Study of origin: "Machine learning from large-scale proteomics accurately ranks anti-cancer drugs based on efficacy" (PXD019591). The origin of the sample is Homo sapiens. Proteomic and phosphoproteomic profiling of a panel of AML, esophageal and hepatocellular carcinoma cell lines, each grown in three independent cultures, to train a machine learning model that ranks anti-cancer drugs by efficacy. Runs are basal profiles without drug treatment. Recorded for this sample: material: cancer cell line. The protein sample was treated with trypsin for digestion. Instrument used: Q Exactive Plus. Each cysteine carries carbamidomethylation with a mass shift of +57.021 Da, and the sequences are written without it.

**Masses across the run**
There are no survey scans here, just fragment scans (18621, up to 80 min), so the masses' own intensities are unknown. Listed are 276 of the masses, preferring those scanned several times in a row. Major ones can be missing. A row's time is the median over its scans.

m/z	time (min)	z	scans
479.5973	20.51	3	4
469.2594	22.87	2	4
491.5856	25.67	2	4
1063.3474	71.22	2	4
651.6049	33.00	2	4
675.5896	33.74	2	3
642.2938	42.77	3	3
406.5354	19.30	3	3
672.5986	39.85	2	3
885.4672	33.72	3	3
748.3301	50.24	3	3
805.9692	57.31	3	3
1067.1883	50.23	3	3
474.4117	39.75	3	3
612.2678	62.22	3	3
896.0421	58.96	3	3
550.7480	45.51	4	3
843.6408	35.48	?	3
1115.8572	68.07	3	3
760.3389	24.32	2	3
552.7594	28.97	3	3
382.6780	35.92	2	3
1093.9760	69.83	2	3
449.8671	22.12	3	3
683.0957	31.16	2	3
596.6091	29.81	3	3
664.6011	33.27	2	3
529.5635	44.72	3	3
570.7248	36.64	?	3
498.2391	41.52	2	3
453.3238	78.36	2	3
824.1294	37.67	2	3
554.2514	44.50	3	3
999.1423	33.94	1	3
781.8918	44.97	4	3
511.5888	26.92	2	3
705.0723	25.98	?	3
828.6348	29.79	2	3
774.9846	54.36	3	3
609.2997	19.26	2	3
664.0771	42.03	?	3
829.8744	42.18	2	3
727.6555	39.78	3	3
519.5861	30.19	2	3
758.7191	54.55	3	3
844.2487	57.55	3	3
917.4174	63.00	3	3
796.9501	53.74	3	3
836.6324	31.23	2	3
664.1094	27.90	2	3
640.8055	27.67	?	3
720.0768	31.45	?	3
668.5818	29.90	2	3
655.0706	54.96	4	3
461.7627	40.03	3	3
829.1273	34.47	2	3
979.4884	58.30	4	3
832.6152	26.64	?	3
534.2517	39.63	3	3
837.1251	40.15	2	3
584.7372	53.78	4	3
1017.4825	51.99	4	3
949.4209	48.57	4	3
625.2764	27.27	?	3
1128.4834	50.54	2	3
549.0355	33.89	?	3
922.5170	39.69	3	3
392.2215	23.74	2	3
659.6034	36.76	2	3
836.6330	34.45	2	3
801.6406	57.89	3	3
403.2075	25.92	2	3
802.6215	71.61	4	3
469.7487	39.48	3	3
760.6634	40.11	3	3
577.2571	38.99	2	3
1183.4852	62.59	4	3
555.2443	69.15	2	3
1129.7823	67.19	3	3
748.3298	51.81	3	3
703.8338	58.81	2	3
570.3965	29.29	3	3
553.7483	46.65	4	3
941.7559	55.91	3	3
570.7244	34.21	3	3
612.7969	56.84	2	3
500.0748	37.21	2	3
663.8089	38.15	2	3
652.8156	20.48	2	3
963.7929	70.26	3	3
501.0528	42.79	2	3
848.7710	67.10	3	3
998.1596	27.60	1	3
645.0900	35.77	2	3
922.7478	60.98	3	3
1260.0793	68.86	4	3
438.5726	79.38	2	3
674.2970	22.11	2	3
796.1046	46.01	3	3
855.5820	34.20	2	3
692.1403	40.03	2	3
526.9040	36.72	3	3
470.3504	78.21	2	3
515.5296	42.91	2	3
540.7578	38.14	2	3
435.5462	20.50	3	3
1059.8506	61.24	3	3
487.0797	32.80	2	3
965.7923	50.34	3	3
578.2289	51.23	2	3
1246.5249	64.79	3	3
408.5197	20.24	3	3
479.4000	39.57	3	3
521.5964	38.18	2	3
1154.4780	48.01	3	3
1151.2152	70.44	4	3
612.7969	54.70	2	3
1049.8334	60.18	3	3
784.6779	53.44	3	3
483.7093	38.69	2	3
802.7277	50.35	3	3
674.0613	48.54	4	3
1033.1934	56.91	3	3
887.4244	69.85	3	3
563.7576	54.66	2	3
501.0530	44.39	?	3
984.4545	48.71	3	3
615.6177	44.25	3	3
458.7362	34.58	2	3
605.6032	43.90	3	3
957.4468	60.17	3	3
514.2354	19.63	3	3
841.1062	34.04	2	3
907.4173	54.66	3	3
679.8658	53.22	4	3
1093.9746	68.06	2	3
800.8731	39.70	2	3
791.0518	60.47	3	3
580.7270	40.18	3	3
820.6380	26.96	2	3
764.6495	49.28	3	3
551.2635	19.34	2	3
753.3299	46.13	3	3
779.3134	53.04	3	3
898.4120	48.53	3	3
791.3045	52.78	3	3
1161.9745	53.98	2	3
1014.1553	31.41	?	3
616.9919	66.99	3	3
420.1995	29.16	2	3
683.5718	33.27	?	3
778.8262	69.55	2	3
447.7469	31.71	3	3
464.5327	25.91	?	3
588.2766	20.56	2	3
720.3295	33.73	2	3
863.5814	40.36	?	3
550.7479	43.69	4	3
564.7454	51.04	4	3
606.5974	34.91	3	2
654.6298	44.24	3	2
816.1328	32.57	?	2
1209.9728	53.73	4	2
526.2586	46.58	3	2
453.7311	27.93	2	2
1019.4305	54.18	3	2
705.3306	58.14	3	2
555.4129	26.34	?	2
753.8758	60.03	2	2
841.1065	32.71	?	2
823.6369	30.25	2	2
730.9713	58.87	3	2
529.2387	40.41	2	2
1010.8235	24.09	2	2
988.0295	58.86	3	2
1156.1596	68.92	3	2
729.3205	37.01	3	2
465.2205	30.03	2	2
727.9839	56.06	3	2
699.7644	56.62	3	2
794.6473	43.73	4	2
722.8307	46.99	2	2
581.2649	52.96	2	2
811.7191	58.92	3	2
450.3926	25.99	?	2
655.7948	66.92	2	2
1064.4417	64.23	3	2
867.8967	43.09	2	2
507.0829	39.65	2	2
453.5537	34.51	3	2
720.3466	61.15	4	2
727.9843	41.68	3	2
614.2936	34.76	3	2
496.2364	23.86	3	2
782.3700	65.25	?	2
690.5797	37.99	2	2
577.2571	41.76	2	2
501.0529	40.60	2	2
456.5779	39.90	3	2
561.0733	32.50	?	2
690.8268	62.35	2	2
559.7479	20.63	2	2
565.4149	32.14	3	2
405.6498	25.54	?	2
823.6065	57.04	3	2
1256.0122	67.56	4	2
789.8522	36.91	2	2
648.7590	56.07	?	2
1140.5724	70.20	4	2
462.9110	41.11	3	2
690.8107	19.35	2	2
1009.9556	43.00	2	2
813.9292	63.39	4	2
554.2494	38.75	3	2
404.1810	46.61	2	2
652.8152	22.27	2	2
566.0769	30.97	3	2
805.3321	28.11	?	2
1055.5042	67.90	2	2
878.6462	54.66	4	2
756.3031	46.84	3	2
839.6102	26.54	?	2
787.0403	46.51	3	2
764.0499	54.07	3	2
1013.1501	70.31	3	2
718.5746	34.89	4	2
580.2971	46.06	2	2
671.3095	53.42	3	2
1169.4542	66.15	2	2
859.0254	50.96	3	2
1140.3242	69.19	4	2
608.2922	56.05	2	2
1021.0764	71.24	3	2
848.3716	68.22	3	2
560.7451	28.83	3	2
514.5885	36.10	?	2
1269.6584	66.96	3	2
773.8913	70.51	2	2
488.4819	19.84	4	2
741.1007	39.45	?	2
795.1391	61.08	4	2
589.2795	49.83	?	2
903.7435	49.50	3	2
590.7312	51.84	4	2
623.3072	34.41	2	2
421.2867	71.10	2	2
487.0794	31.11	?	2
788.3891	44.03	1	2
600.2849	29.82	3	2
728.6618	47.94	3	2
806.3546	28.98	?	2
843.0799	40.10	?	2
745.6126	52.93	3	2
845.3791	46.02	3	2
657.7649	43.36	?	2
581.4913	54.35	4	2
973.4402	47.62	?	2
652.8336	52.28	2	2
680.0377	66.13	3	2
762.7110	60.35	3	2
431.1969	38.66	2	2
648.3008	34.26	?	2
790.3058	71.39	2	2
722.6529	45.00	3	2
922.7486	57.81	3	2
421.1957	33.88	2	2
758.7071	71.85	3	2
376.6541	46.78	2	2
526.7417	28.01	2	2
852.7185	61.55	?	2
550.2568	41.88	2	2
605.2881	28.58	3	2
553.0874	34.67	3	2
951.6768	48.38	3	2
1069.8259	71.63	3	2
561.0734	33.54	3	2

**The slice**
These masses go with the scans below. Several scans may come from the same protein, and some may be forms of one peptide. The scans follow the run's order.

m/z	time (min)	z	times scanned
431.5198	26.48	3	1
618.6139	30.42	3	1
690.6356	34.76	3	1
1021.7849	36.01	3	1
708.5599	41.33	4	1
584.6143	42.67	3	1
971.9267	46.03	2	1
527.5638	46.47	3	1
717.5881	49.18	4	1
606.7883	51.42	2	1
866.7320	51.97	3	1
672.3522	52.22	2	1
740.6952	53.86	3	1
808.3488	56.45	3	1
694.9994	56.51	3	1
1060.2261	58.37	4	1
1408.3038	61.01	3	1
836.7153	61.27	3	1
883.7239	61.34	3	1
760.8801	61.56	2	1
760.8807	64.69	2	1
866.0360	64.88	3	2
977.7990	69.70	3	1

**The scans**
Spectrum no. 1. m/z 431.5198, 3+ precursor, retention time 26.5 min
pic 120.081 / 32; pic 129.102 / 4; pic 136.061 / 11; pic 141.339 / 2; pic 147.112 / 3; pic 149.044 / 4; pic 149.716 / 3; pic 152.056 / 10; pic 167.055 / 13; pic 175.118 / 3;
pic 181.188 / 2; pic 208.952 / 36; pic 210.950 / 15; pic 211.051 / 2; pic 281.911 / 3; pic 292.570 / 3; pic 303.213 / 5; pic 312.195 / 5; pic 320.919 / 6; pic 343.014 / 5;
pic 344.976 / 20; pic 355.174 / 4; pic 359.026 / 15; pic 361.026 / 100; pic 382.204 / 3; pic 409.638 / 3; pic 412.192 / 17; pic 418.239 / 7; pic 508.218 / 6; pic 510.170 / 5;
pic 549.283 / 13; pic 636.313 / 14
Interpretation: RS[Phospho]EGFSMDRK (prob. 0.99)
From: Hepatoma-derived growth factor-related protein 2 (HDGFL2, Q7Z4V5)
Annotation:
  120.081 immonium F
  129.102 y1-H2O
  147.112 y1
  303.213 y2
  355.174 b3-H3PO4
  412.192 b4-H3PO4
  418.239 y3
  510.170 b4
  549.283 y4
  636.313 y5

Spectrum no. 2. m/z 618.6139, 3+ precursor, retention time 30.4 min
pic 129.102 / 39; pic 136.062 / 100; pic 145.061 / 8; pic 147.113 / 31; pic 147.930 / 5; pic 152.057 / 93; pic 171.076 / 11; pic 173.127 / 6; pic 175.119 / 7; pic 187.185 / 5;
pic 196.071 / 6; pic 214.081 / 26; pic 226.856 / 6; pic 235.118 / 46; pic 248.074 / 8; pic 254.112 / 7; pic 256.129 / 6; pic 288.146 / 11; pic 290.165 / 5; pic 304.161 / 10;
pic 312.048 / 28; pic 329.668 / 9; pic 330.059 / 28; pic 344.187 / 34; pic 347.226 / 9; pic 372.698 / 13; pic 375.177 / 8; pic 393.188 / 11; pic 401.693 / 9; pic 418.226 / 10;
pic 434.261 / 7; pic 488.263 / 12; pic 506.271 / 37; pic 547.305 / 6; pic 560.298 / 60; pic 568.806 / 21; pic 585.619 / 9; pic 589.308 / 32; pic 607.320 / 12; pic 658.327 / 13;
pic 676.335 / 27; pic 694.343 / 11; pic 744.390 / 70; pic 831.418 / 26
Interpretation: HPASLTSSGSSGS[Phospho]PSSSIK (prob. 0.95)
From: Protein TANC1 (TANC1, Q9C0D5)
Annotation:
  129.102 y1-H2O
  145.061 internal SG
  147.113 y1
  235.118 b2
  256.129 internal PAS
  288.146 b3-H2O
  304.161 b6++
  344.187 y7-H3PO4++
  347.226 y3
  372.698 y8-H3PO4++
  375.177 b4-H2O
  393.188 b4
  434.261 y4
  488.263 b5-H2O
  506.271 b5
  589.308 b6-H2O
  607.320 b6
  676.335 b7-H2O
  694.343 b7
  744.390 y8-H3PO4
  831.418 y9-H3PO4

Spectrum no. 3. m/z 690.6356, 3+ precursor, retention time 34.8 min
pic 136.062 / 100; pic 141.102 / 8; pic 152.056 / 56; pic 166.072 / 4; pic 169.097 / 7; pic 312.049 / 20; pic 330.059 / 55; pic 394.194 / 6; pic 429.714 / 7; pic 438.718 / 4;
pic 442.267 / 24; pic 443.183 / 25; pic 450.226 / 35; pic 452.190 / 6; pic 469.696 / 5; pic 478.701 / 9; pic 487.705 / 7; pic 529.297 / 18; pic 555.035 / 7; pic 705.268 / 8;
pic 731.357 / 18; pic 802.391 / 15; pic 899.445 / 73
Interpretation: RSS[Phospho]QPS[Phospho]PTAVPASDSPPTK (prob. 0.40); alternatively RS[Phospho]SQPS[Phospho]PTAVPASDSPPTK (prob. 0.30); alternatively RS[Phospho]S[Phospho]QPSPTAVPASDSPPTK (prob. 0.10); alternatively RSSQPS[Phospho]PT[Phospho]AVPASDSPPTK (prob. 0.05)
From: MAP7 domain-containing protein 1 (MAP7D1, Q3KQU3)
Annotation (first sequence):
  442.267 y4
  450.226 y9++
  452.190 b8-H3PO4++
  487.705 b9-H3PO4++
  529.297 y5
  705.268 b6-H3PO4
  731.357 y7
  802.391 y8
  899.445 y9

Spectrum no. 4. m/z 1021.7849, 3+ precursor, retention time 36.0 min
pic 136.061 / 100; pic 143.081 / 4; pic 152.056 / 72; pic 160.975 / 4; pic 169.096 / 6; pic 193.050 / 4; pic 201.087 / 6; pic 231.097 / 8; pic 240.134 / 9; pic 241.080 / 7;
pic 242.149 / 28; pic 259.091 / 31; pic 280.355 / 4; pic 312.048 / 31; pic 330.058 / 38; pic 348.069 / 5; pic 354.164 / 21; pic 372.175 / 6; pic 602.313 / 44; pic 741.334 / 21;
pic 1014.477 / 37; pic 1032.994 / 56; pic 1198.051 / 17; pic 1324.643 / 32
Interpretation: no confident match

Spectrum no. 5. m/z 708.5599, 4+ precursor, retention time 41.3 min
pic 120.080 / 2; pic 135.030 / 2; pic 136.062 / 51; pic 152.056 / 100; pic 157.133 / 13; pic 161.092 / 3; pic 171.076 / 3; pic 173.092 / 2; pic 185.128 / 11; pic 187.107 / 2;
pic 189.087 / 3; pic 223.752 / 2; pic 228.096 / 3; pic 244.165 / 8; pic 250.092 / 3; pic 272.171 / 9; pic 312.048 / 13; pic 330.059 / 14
Interpretation: no reliable match

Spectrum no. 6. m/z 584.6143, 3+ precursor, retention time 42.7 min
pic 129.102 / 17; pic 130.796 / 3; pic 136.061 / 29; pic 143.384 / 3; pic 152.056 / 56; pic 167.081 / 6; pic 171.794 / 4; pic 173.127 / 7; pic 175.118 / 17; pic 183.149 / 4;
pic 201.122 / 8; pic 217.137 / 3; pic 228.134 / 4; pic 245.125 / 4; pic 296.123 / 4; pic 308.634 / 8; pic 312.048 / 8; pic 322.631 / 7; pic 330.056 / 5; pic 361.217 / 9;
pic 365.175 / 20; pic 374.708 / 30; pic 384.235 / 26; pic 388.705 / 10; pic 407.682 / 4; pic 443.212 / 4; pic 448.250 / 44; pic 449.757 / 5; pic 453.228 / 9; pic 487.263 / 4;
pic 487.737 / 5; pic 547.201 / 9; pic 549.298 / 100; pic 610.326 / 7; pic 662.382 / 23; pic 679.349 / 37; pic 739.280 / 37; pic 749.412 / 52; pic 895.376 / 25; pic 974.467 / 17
Interpretation: GGLRPES[Phospho]PESLTSVSR (prob. 0.99)
From: Coiled-coil domain-containing protein 86 (CCDC86, Q9H6F5)
Annotation:
  173.127 internal SL-CO
  175.118 y1
  201.122 internal SL
  228.134 b3
  245.125 y2-NH3
  361.217 y3
  384.235 b4
  388.705 b8-H3PO4++
  448.250 y4
  453.228 b9-H3PO4++
  549.298 y5
  610.326 b6
  662.382 y6
  679.349 b7-H3PO4
  749.412 y7

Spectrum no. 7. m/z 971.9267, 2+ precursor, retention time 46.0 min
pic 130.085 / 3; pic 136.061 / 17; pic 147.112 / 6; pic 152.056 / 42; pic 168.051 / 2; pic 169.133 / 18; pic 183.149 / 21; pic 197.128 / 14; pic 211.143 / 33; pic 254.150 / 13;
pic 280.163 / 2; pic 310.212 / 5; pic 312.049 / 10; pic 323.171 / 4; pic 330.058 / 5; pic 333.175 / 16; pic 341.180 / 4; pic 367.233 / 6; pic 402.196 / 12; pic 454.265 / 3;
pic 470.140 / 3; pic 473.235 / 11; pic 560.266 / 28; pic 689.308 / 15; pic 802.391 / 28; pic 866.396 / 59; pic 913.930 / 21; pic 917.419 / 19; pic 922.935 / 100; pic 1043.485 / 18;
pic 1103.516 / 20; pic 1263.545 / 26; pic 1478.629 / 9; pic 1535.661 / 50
Interpretation: LPVGSQCSVDLESAS[Phospho]GEK (prob. 0.95)
From: Tenascin (TNC, P24821)
Annotation:
  130.085 y1-NH3
  147.112 y1
  169.133 internal PV-CO
  183.149 a2
  197.128 internal PV
  211.143 b2
  254.150 internal PVG
  310.212 b3
  333.175 y3
  341.180 internal PVGS
  367.233 b4
  402.196 y4-H3PO4
  454.265 b5
  473.235 y5-H3PO4
  560.266 y6-H3PO4
  689.308 y7-H3PO4
  802.391 y8-H3PO4
  866.396 y17-H3PO4++
  917.419 y9-H3PO4
  922.935 precursor-H3PO4++
  1043.485 b10
  1103.516 y11-H3PO4
  1263.545 y12-H3PO4
  1478.629 y14-H3PO4
  1535.661 y15-H3PO4

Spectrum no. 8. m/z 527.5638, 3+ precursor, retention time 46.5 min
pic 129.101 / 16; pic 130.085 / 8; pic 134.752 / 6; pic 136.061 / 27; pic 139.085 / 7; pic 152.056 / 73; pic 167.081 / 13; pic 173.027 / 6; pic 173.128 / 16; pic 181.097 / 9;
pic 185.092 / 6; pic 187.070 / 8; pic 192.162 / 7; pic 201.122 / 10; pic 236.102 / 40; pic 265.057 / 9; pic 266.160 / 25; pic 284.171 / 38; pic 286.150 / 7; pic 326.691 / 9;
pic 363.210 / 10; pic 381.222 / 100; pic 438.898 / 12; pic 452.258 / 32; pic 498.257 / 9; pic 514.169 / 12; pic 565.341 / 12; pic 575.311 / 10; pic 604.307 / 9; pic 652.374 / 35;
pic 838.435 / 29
Interpretation: S[Phospho]PS[Phospho]PTLGESLAPHK (prob. 0.95)
From: Pleckstrin homology-like domain family B member 1 (PHLDB1, Q86UU1)
Annotation:
  129.101 y1-H2O
  130.085 y1-NH3
  167.081 b2-H3PO4
  173.128 internal SL-CO
  187.070 internal GE
  201.122 internal SL
  265.057 b2
  266.160 y2-H2O
  284.171 y2
  326.691 y6++
  363.210 y3-H2O
  381.222 y3
  452.258 y4
  565.341 y5
  575.311 y11++
  652.374 y6
  838.435 y8

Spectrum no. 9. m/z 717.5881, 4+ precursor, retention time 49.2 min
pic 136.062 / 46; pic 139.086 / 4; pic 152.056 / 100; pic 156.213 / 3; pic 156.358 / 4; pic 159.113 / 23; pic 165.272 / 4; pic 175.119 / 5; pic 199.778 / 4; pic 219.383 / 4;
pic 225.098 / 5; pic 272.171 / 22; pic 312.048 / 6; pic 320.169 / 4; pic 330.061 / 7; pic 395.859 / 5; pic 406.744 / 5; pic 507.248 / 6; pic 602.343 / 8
Interpretation: SVISHSVTSDM[Oxidation]QTIEQES[Phospho]PIMAKPR (prob. 0.35); alternatively S[Phospho]VISHSVTSDM[Oxidation]QTIEQESPIMAKPR (prob. 0.05)
From: ADP-ribosylation factor GTPase-activating protein 3 (ARFGAP3, Q9NP61), if the peptide is right
Annotation (first sequence):
  159.113 a2
  175.119 y1
  272.171 y2
  406.744 y7++
  507.248 b10++
  602.343 y5

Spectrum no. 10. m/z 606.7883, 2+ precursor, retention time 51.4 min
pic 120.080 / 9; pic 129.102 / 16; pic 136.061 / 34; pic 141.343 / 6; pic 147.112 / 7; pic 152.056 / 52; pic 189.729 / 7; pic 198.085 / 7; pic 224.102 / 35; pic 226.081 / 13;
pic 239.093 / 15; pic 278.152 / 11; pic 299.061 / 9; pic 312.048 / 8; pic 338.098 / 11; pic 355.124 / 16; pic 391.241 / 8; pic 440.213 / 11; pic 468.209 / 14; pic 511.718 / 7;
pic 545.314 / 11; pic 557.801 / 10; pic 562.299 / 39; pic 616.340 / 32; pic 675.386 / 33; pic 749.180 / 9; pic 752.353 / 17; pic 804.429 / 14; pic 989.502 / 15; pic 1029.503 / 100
Interpretation: IS[Phospho]QEIGNLMK (prob. 0.99)
From: Prolyl 3-hydroxylase 1 (P3H1, Q32P28)
Annotation:
  129.102 y1-H2O
  147.112 y1
  278.152 y2
  391.241 y3
  440.213 b4-H3PO4
  557.801 precursor-H3PO4++
  562.299 y5
  675.386 y6
  804.429 y7

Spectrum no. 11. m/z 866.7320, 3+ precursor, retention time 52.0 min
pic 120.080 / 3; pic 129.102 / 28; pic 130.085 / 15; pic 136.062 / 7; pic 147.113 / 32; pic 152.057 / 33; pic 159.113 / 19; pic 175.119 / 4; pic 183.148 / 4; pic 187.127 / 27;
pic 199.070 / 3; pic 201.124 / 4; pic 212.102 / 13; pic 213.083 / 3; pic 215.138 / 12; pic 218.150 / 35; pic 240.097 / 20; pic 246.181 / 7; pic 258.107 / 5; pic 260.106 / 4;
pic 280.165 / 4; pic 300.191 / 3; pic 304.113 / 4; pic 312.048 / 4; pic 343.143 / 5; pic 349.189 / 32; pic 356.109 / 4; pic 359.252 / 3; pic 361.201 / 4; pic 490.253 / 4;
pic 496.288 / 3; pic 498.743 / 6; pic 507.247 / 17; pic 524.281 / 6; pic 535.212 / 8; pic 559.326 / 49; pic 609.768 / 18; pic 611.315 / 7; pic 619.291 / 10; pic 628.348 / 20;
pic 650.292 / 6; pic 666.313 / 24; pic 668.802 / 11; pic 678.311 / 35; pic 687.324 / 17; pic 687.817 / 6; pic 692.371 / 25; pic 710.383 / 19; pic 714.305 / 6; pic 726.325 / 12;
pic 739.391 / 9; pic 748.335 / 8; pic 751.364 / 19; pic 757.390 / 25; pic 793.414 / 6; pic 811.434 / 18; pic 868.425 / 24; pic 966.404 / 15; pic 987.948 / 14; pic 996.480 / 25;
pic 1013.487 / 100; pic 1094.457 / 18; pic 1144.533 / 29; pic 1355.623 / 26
Interpretation: SVISHSVTSDMQTIEQES[Phospho]PIMAK (prob. 0.99)
From: ADP-ribosylation factor GTPase-activating protein 3 (ARFGAP3, Q9NP61)
Annotation:
  129.102 y1-H2O
  130.085 y1-NH3
  147.113 y1
  159.113 a2
  201.124 y2-NH3
  215.138 internal TI
  218.150 y2
  240.097 internal EQ-H2O
  258.107 internal EQ
  260.106 internal MQ
  280.165 y5++
  300.191 b3
  304.113 internal TSD
  349.189 y3
  496.288 a5
  507.247 b10++
  524.281 b5
  559.326 y5
  611.315 b6
  628.348 y6-H3PO4
  678.311 b13-H2O++
  687.324 b13++
  692.371 b7-H2O
  710.383 b7
  726.325 y6
  757.390 y7-H3PO4
  793.414 b8-H2O
  811.434 b8
  966.404 y8-NH3
  1013.487 b10
  1094.457 y9-H2O
  1144.533 b11
  1355.623 b13-H2O

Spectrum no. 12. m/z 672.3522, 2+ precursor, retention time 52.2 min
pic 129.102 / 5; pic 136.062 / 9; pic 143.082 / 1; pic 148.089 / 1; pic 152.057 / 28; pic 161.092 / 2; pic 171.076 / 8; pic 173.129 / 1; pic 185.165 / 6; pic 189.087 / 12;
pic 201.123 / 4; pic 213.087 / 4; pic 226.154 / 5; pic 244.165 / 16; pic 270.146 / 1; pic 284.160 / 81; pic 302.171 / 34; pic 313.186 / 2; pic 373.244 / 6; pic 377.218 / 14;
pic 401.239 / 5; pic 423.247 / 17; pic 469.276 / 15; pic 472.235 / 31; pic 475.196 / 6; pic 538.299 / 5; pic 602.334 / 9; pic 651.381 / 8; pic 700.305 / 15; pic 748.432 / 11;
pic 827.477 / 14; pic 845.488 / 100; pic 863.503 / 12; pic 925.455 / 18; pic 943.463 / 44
Interpretation: TSLVPPLS[Phospho]PQPK (prob. 0.99)
From: Ras-associated and pleckstrin homology domains-containing protein 1 (RAPH1, Q70E73)
Annotation:
  129.102 y1-H2O
  161.092 a2
  171.076 b2-H2O
  173.129 internal SL-CO
  189.087 b2
  201.123 internal SL
  226.154 y2-H2O
  244.165 y2
  284.160 b3-H2O
  302.171 b3
  373.244 a4
  401.239 b4
  423.247 y8-H3PO4++
  469.276 y4
  472.235 y8++
  475.196 internal PPLS[Phospho]
  538.299 y5-H3PO4
  651.381 y6-H3PO4
  700.305 internal PPLS[Phospho]PQ
  748.432 y7-H3PO4
  845.488 y8-H3PO4
  925.455 y8-H2O
  943.463 y8

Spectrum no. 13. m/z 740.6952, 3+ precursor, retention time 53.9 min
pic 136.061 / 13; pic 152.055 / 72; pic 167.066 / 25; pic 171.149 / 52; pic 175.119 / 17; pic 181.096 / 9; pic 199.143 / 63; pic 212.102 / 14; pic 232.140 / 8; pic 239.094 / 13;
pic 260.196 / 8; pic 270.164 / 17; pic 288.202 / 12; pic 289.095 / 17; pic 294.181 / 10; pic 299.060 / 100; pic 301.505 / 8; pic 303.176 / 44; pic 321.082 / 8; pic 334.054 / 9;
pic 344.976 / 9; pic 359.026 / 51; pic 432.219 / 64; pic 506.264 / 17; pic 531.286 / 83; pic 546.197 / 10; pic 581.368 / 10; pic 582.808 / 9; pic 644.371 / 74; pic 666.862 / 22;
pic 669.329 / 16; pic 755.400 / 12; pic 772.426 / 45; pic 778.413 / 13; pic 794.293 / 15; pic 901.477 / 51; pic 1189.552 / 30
Interpretation: VVAPTISS[Phospho]PVCQEQLVEAGR (prob. 0.70); alternatively VVAPTIS[Phospho]SPVCQEQLVEAGR (prob. 0.20); alternatively VVAPT[Phospho]ISSPVCQEQLVEAGR (prob. 0.05)
From: Talin-1 (TLN1, Q9Y490)
Annotation (first sequence):
  171.149 a2
  175.119 y1
  199.143 b2
  232.140 y2
  289.095 internal CQ
  303.176 y3
  432.219 y4
  506.264 y9-H2O++
  531.286 y5
  546.197 internal CQEQ
  581.368 b6
  644.371 y6
  755.400 y7-NH3
  772.426 y7
  901.477 y8
  1189.552 y10

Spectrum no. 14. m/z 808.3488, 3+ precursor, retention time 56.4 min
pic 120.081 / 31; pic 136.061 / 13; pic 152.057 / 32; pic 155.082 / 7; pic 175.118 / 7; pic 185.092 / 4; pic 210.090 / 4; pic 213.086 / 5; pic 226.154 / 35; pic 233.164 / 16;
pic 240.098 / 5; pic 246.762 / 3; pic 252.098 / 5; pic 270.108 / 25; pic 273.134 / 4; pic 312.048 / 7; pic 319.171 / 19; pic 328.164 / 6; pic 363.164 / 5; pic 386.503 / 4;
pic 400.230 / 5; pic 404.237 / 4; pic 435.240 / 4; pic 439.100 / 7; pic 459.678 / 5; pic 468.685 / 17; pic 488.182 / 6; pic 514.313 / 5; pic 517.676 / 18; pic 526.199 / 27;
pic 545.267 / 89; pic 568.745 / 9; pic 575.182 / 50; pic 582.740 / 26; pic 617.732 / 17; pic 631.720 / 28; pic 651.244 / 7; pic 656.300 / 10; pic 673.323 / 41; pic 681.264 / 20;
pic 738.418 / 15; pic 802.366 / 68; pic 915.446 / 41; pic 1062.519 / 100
Interpretation: DPGMSQS[Phospho]HNDLVFLEQPEGSR (prob. 0.75); alternatively DPGMS[Phospho]QSHNDLVFLEQPEGSR (prob. 0.25)
From: C2 domain-containing protein 2 (C2CD2, Q9Y426)
Annotation (first sequence):
  120.081 immonium F
  155.082 internal PG
  175.118 y1
  185.092 a2
  213.086 b2
  252.098 b3-H2O
  270.108 b3
  273.134 y5++
  319.171 y3
  328.164 y6-H2O++
  468.685 b9-H3PO4++
  488.182 b5
  517.676 b9++
  526.199 b10-H3PO4++
  545.267 y5
  575.182 b10++
  582.740 b11-H3PO4++
  631.720 b11++
  656.300 y6-NH3
  673.323 y6
  681.264 b12++
  802.366 y7
  915.446 y8
  1062.519 y9

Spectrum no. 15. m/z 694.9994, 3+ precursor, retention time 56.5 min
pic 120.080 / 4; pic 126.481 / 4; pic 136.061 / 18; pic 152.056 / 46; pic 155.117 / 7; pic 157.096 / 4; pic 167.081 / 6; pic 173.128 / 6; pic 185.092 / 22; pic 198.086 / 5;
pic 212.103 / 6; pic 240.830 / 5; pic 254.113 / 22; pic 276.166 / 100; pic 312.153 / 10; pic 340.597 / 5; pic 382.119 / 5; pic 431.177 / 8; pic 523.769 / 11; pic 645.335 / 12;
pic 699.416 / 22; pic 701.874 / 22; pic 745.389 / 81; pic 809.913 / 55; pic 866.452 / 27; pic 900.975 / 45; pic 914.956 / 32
Interpretation: SPS[Phospho]LESLSRPPSLGFGDTR (prob. 0.80); alternatively S[Phospho]PSLESLSRPPSLGFGDTR (prob. 0.10)
From: Cytospin-B (SPECC1, Q5M775)
Annotation (first sequence):
  120.080 immonium F
  157.096 a2
  167.081 b2-H2O
  185.092 b2
  254.113 b3-H3PO4
  276.166 y2
  523.769 y10++
  645.335 y12++
  701.874 y13++
  745.389 y14++
  809.913 y15++
  866.452 y16++

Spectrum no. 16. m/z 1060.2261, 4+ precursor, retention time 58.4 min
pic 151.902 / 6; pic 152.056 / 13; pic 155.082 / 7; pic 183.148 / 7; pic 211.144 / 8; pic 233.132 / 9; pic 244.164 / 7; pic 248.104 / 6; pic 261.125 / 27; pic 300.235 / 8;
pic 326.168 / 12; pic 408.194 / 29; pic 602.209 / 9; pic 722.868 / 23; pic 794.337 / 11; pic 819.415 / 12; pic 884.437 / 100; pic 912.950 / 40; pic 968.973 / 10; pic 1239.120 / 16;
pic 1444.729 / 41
Interpretation: M[Oxidation]LFS[Phospho]PEEMDLSQEQPLDAQQGPPEPAQESLSGSESKPK (prob. 0.40); alternatively M[Oxidation]LFSPEEMDLS[Phospho]QEQPLDAQQGPPEPAQESLSGSESKPK (prob. 0.20)
From: Prolyl 3-hydroxylase 1 (P3H1, Q32P28), if the peptide is right
Annotation (first sequence):
  155.082 internal GP
  183.148 internal PL-CO
  211.144 internal PL
  233.132 a2
  244.164 y2
  261.125 b2
  326.168 internal PLD
  408.194 b3
  602.209 internal PEEMD
  722.868 y14++
  819.415 y8
  884.437 y17++
  912.950 y18++
  1239.120 y24++
  1444.729 y14

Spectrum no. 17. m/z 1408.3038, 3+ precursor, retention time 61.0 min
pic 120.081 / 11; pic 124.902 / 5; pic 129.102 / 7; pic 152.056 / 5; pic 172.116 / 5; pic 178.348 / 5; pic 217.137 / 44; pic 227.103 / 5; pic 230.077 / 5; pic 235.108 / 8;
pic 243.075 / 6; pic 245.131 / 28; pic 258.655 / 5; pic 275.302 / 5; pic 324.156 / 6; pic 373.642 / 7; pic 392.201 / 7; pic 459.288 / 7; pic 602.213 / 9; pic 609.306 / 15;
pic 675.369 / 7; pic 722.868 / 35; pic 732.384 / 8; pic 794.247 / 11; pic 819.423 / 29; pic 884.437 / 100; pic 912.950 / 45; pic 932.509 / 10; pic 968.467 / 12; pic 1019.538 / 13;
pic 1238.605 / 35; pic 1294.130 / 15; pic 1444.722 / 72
Interpretation: MLFS[Phospho]PEEMDLSQEQPLDAQQGPPEPAQESLSGSESKPK at M+1 (prob. 0.60); alternatively MLFSPEEMDLS[Phospho]QEQPLDAQQGPPEPAQESLSGSESKPK at M+1 (prob. 0.30)
From: Prolyl 3-hydroxylase 1 (P3H1, Q32P28)
Annotation (first sequence):
  120.081 immonium F
  129.102 y1-H2O
  217.137 a2
  227.103 internal PE
  245.131 b2
  324.156 internal PPE
  392.201 b3
  459.288 y4
  602.213 internal PEEMD
  675.369 y6
  722.868 y14++
  732.384 y7
  819.423 y8
  884.437 y17++
  912.950 y18++
  932.509 y9
  968.467 y19-NH3++
  1019.538 y10
  1294.130 y25-H2O++
  1444.722 y14

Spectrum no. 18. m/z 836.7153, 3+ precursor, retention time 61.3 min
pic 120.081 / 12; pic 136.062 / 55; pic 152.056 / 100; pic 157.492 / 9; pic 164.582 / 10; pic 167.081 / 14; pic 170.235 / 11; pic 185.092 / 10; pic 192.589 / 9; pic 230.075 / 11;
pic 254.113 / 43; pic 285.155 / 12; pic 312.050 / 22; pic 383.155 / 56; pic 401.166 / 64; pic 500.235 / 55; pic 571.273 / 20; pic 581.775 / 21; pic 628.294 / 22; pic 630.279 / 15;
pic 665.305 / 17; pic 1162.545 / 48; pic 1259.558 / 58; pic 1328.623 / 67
Interpretation: [Acetyl]-AASEVAGVVANAPS[Phospho]PPESSSLCASK (prob. 0.90)
From: RING finger protein 214 (RNF214, Q8ND24)
Annotation:
  167.081 b2-H2O
  185.092 b2
  254.113 b3-H2O
  285.155 internal VAN
  383.155 b4-H2O
  401.166 b4
  500.235 b5
  571.273 b6
  581.775 y11++
  628.294 b7
  1162.545 y11
  1328.623 y13-H3PO4

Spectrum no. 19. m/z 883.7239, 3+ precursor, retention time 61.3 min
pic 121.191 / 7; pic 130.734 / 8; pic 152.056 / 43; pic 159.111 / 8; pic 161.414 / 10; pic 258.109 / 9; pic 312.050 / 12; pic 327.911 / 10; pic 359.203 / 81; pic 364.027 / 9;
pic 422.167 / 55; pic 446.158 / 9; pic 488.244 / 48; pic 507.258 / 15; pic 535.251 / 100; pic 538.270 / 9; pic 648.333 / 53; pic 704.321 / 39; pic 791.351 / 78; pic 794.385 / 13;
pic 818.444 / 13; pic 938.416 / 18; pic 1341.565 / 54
Interpretation: S[Phospho]SDPALIGLSTSVSDSNFSSEEPSR (prob. 0.35); alternatively SS[Phospho]DPALIGLSTSVSDSNFSSEEPSR (prob. 0.25); alternatively SSDPALIGLS[Phospho]TSVSDSNFSSEEPSR (prob. 0.10); alternatively SSDPALIGLSTS[Phospho]VSDSNFSSEEPSR (prob. 0.05)
From: Partitioning defective 3 homolog (PARD3, Q8TEW0), if the peptide is right
Annotation (first sequence):
  359.203 y3
  488.244 y4
  704.321 y6
  791.351 y7
  938.416 y8
  1341.565 y12

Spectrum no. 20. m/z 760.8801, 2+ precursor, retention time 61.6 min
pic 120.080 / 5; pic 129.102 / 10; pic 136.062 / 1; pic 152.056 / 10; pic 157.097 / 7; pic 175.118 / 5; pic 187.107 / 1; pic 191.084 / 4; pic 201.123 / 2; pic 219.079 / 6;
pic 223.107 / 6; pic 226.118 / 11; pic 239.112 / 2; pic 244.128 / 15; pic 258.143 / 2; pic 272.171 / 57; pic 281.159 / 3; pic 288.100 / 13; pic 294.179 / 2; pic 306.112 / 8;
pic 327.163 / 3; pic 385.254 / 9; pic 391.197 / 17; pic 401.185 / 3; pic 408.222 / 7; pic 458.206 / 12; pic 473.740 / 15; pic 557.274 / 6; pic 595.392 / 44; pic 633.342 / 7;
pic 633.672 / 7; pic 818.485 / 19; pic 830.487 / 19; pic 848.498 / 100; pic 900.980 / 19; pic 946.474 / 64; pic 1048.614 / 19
Interpretation: GVSMSLPSS[Phospho]PLLPR (prob. 0.85); alternatively GVSMSLPS[Phospho]SPLLPR (prob. 0.15)
From: Protein TANC1 (TANC1, Q9C0D5)
Annotation (first sequence):
  129.102 a2
  157.097 b2
  175.118 y1
  187.107 internal VS
  191.084 internal SM-CO
  201.123 internal SL
  219.079 internal SM
  226.118 b3-H2O
  244.128 b3
  272.171 y2
  288.100 internal SMS-H2O
  306.112 internal SMS
  385.254 y3
  473.740 y8++
  557.274 b6-H2O
  595.392 y5
  848.498 y8-H3PO4
  946.474 y8
  1048.614 y10-H3PO4

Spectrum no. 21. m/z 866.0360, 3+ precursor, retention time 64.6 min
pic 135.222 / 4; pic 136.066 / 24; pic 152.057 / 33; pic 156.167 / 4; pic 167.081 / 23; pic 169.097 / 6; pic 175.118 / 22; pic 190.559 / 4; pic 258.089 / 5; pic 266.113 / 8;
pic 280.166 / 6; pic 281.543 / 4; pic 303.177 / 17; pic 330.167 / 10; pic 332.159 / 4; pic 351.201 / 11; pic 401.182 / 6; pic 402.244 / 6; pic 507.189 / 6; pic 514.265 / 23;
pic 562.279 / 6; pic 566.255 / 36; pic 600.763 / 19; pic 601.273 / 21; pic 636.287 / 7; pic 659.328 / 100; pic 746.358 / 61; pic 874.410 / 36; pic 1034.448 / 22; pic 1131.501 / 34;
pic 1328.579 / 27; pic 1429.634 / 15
Interpretation: LS[Phospho]PAYSLGSLTGAS[Phospho]PCQSPCVQR (prob. 0.90)
From: Pleckstrin homology-like domain family B member 1 (PHLDB1, Q86UU1)
Annotation:
  169.097 internal PA
  175.118 y1
  258.089 internal PC
  280.166 b3-H3PO4
  303.177 y2
  330.167 y5++
  332.159 internal PAY
  351.201 b4-H3PO4
  402.244 y3
  514.265 b5-H3PO4
  562.279 y4
  566.255 y9++
  600.763 y10-H3PO4++
  636.287 y11-H3PO4++
  659.328 y5
  746.358 y6
  874.410 y7
  1034.448 y8
  1131.501 y9
  1328.579 y12-H3PO4
  1429.634 y13-H3PO4

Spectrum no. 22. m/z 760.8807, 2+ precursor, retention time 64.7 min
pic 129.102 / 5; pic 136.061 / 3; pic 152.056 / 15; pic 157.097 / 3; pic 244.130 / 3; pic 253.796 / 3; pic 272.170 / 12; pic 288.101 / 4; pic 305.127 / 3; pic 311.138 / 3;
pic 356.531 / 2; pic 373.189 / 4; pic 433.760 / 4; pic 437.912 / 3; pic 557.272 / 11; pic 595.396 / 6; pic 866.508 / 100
The same precursor as scan 20, but 3 min later. A modification may sit on another residue here, which would move the fragments between the two sites. The peaks in common include scan 20's b2, b3, y2 and y5.
Interpretation: GVSMS[Phospho]LPSSPLLPR (prob. 0.85)
From: Protein TANC1 (TANC1, Q9C0D5)
Annotation:
  129.102 a2
  157.097 b2
  244.130 b3
  272.170 y2
  433.760 y8++
  557.272 b6-H3PO4
  595.396 y5
  866.508 y8

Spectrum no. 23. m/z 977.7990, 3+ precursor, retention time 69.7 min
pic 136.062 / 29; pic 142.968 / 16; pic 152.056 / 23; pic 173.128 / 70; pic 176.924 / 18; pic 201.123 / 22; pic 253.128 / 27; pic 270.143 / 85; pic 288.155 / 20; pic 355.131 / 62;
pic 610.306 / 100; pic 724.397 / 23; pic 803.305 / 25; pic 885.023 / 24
Interpretation: SLSFPILNPALSQPSQPS[Phospho]S[Phospho]PLPGSHGR (prob. 0.25); alternatively SLSFPILNPALSQPS[Phospho]QPSS[Phospho]PLPGSHGR (prob. 0.15); alternatively SLSFPILNPALS[Phospho]QPSQPSS[Phospho]PLPGSHGR (prob. 0.10)
From: RING finger protein 214 (RNF214, Q8ND24), if the peptide is right
Annotation (first sequence):
  173.128 a2
  201.123 b2
  270.143 b3-H2O
  288.155 b3
  610.306 y6

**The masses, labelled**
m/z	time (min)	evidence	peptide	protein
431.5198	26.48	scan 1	RS[Phospho]EGFSMDRK	HDGFL2
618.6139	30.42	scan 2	HPASLTSSGSSGS[Phospho]PSSSIK	TANC1
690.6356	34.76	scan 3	RSS[Phospho]QPS[Phospho]PTAVPASDSPPTK (site uncertain)	MAP7D1
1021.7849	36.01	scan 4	unassigned	-
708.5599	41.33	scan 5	unassigned	-
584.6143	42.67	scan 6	GGLRPES[Phospho]PESLTSVSR	CCDC86
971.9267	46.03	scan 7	LPVGSQCSVDLESAS[Phospho]GEK	TNC
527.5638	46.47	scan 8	S[Phospho]PS[Phospho]PTLGESLAPHK	PHLDB1
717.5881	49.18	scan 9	SVISHSVTSDM[Oxidation]QTIEQES[Phospho]PIMAKPR (only a guess)	ARFGAP3, if the peptide is right
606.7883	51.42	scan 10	IS[Phospho]QEIGNLMK	P3H1
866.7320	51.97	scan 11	SVISHSVTSDMQTIEQES[Phospho]PIMAK	ARFGAP3
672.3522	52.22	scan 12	TSLVPPLS[Phospho]PQPK	RAPH1
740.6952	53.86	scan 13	VVAPTISS[Phospho]PVCQEQLVEAGR (site uncertain)	TLN1
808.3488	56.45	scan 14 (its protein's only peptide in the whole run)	DPGMSQS[Phospho]HNDLVFLEQPEGSR (site uncertain)	C2CD2 (rests on one peptide)
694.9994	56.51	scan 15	SPS[Phospho]LESLSRPPSLGFGDTR (site uncertain)	SPECC1
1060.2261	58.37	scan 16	M[Oxidation]LFS[Phospho]PEEMDLSQEQPLDAQQGPPEPAQESLSGSESKPK (only a guess)	P3H1, if the peptide is right
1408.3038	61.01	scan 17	MLFS[Phospho]PEEMDLSQEQPLDAQQGPPEPAQESLSGSESKPK at M+1 (site uncertain)	P3H1
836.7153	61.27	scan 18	[Acetyl]-AASEVAGVVANAPS[Phospho]PPESSSLCASK	RNF214
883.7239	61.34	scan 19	S[Phospho]SDPALIGLSTSVSDSNFSSEEPSR (only a guess)	PARD3, if the peptide is right
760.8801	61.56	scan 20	GVSMSLPSS[Phospho]PLLPR (site uncertain)	TANC1
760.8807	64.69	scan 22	GVSMS[Phospho]LPSSPLLPR	TANC1
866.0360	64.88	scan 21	LS[Phospho]PAYSLGSLTGAS[Phospho]PCQSPCVQR	PHLDB1
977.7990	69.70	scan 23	SLSFPILNPALSQPSQPS[Phospho]S[Phospho]PLPGSHGR (only a guess)	RNF214, if the peptide is right

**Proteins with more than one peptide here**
- Scans 2, 20 and 22: 2 peptides of Protein TANC1 (TANC1, Q9C0D5). These scans cover residues 59-72 and 1656-1674 of its 1861 residues.
- Scans 8 and 21: 2 peptides of Pleckstrin homology-like domain family B member 1 (PHLDB1, Q86UU1). These scans cover residues 518-531 and 538-560 of its 1377 residues.
- Scans 10 and 17: 2 peptides of Prolyl 3-hydroxylase 1 (P3H1, Q32P28). These scans cover residues 417-426 and 696-733 of its 736 residues. Scan 16 may belong here too.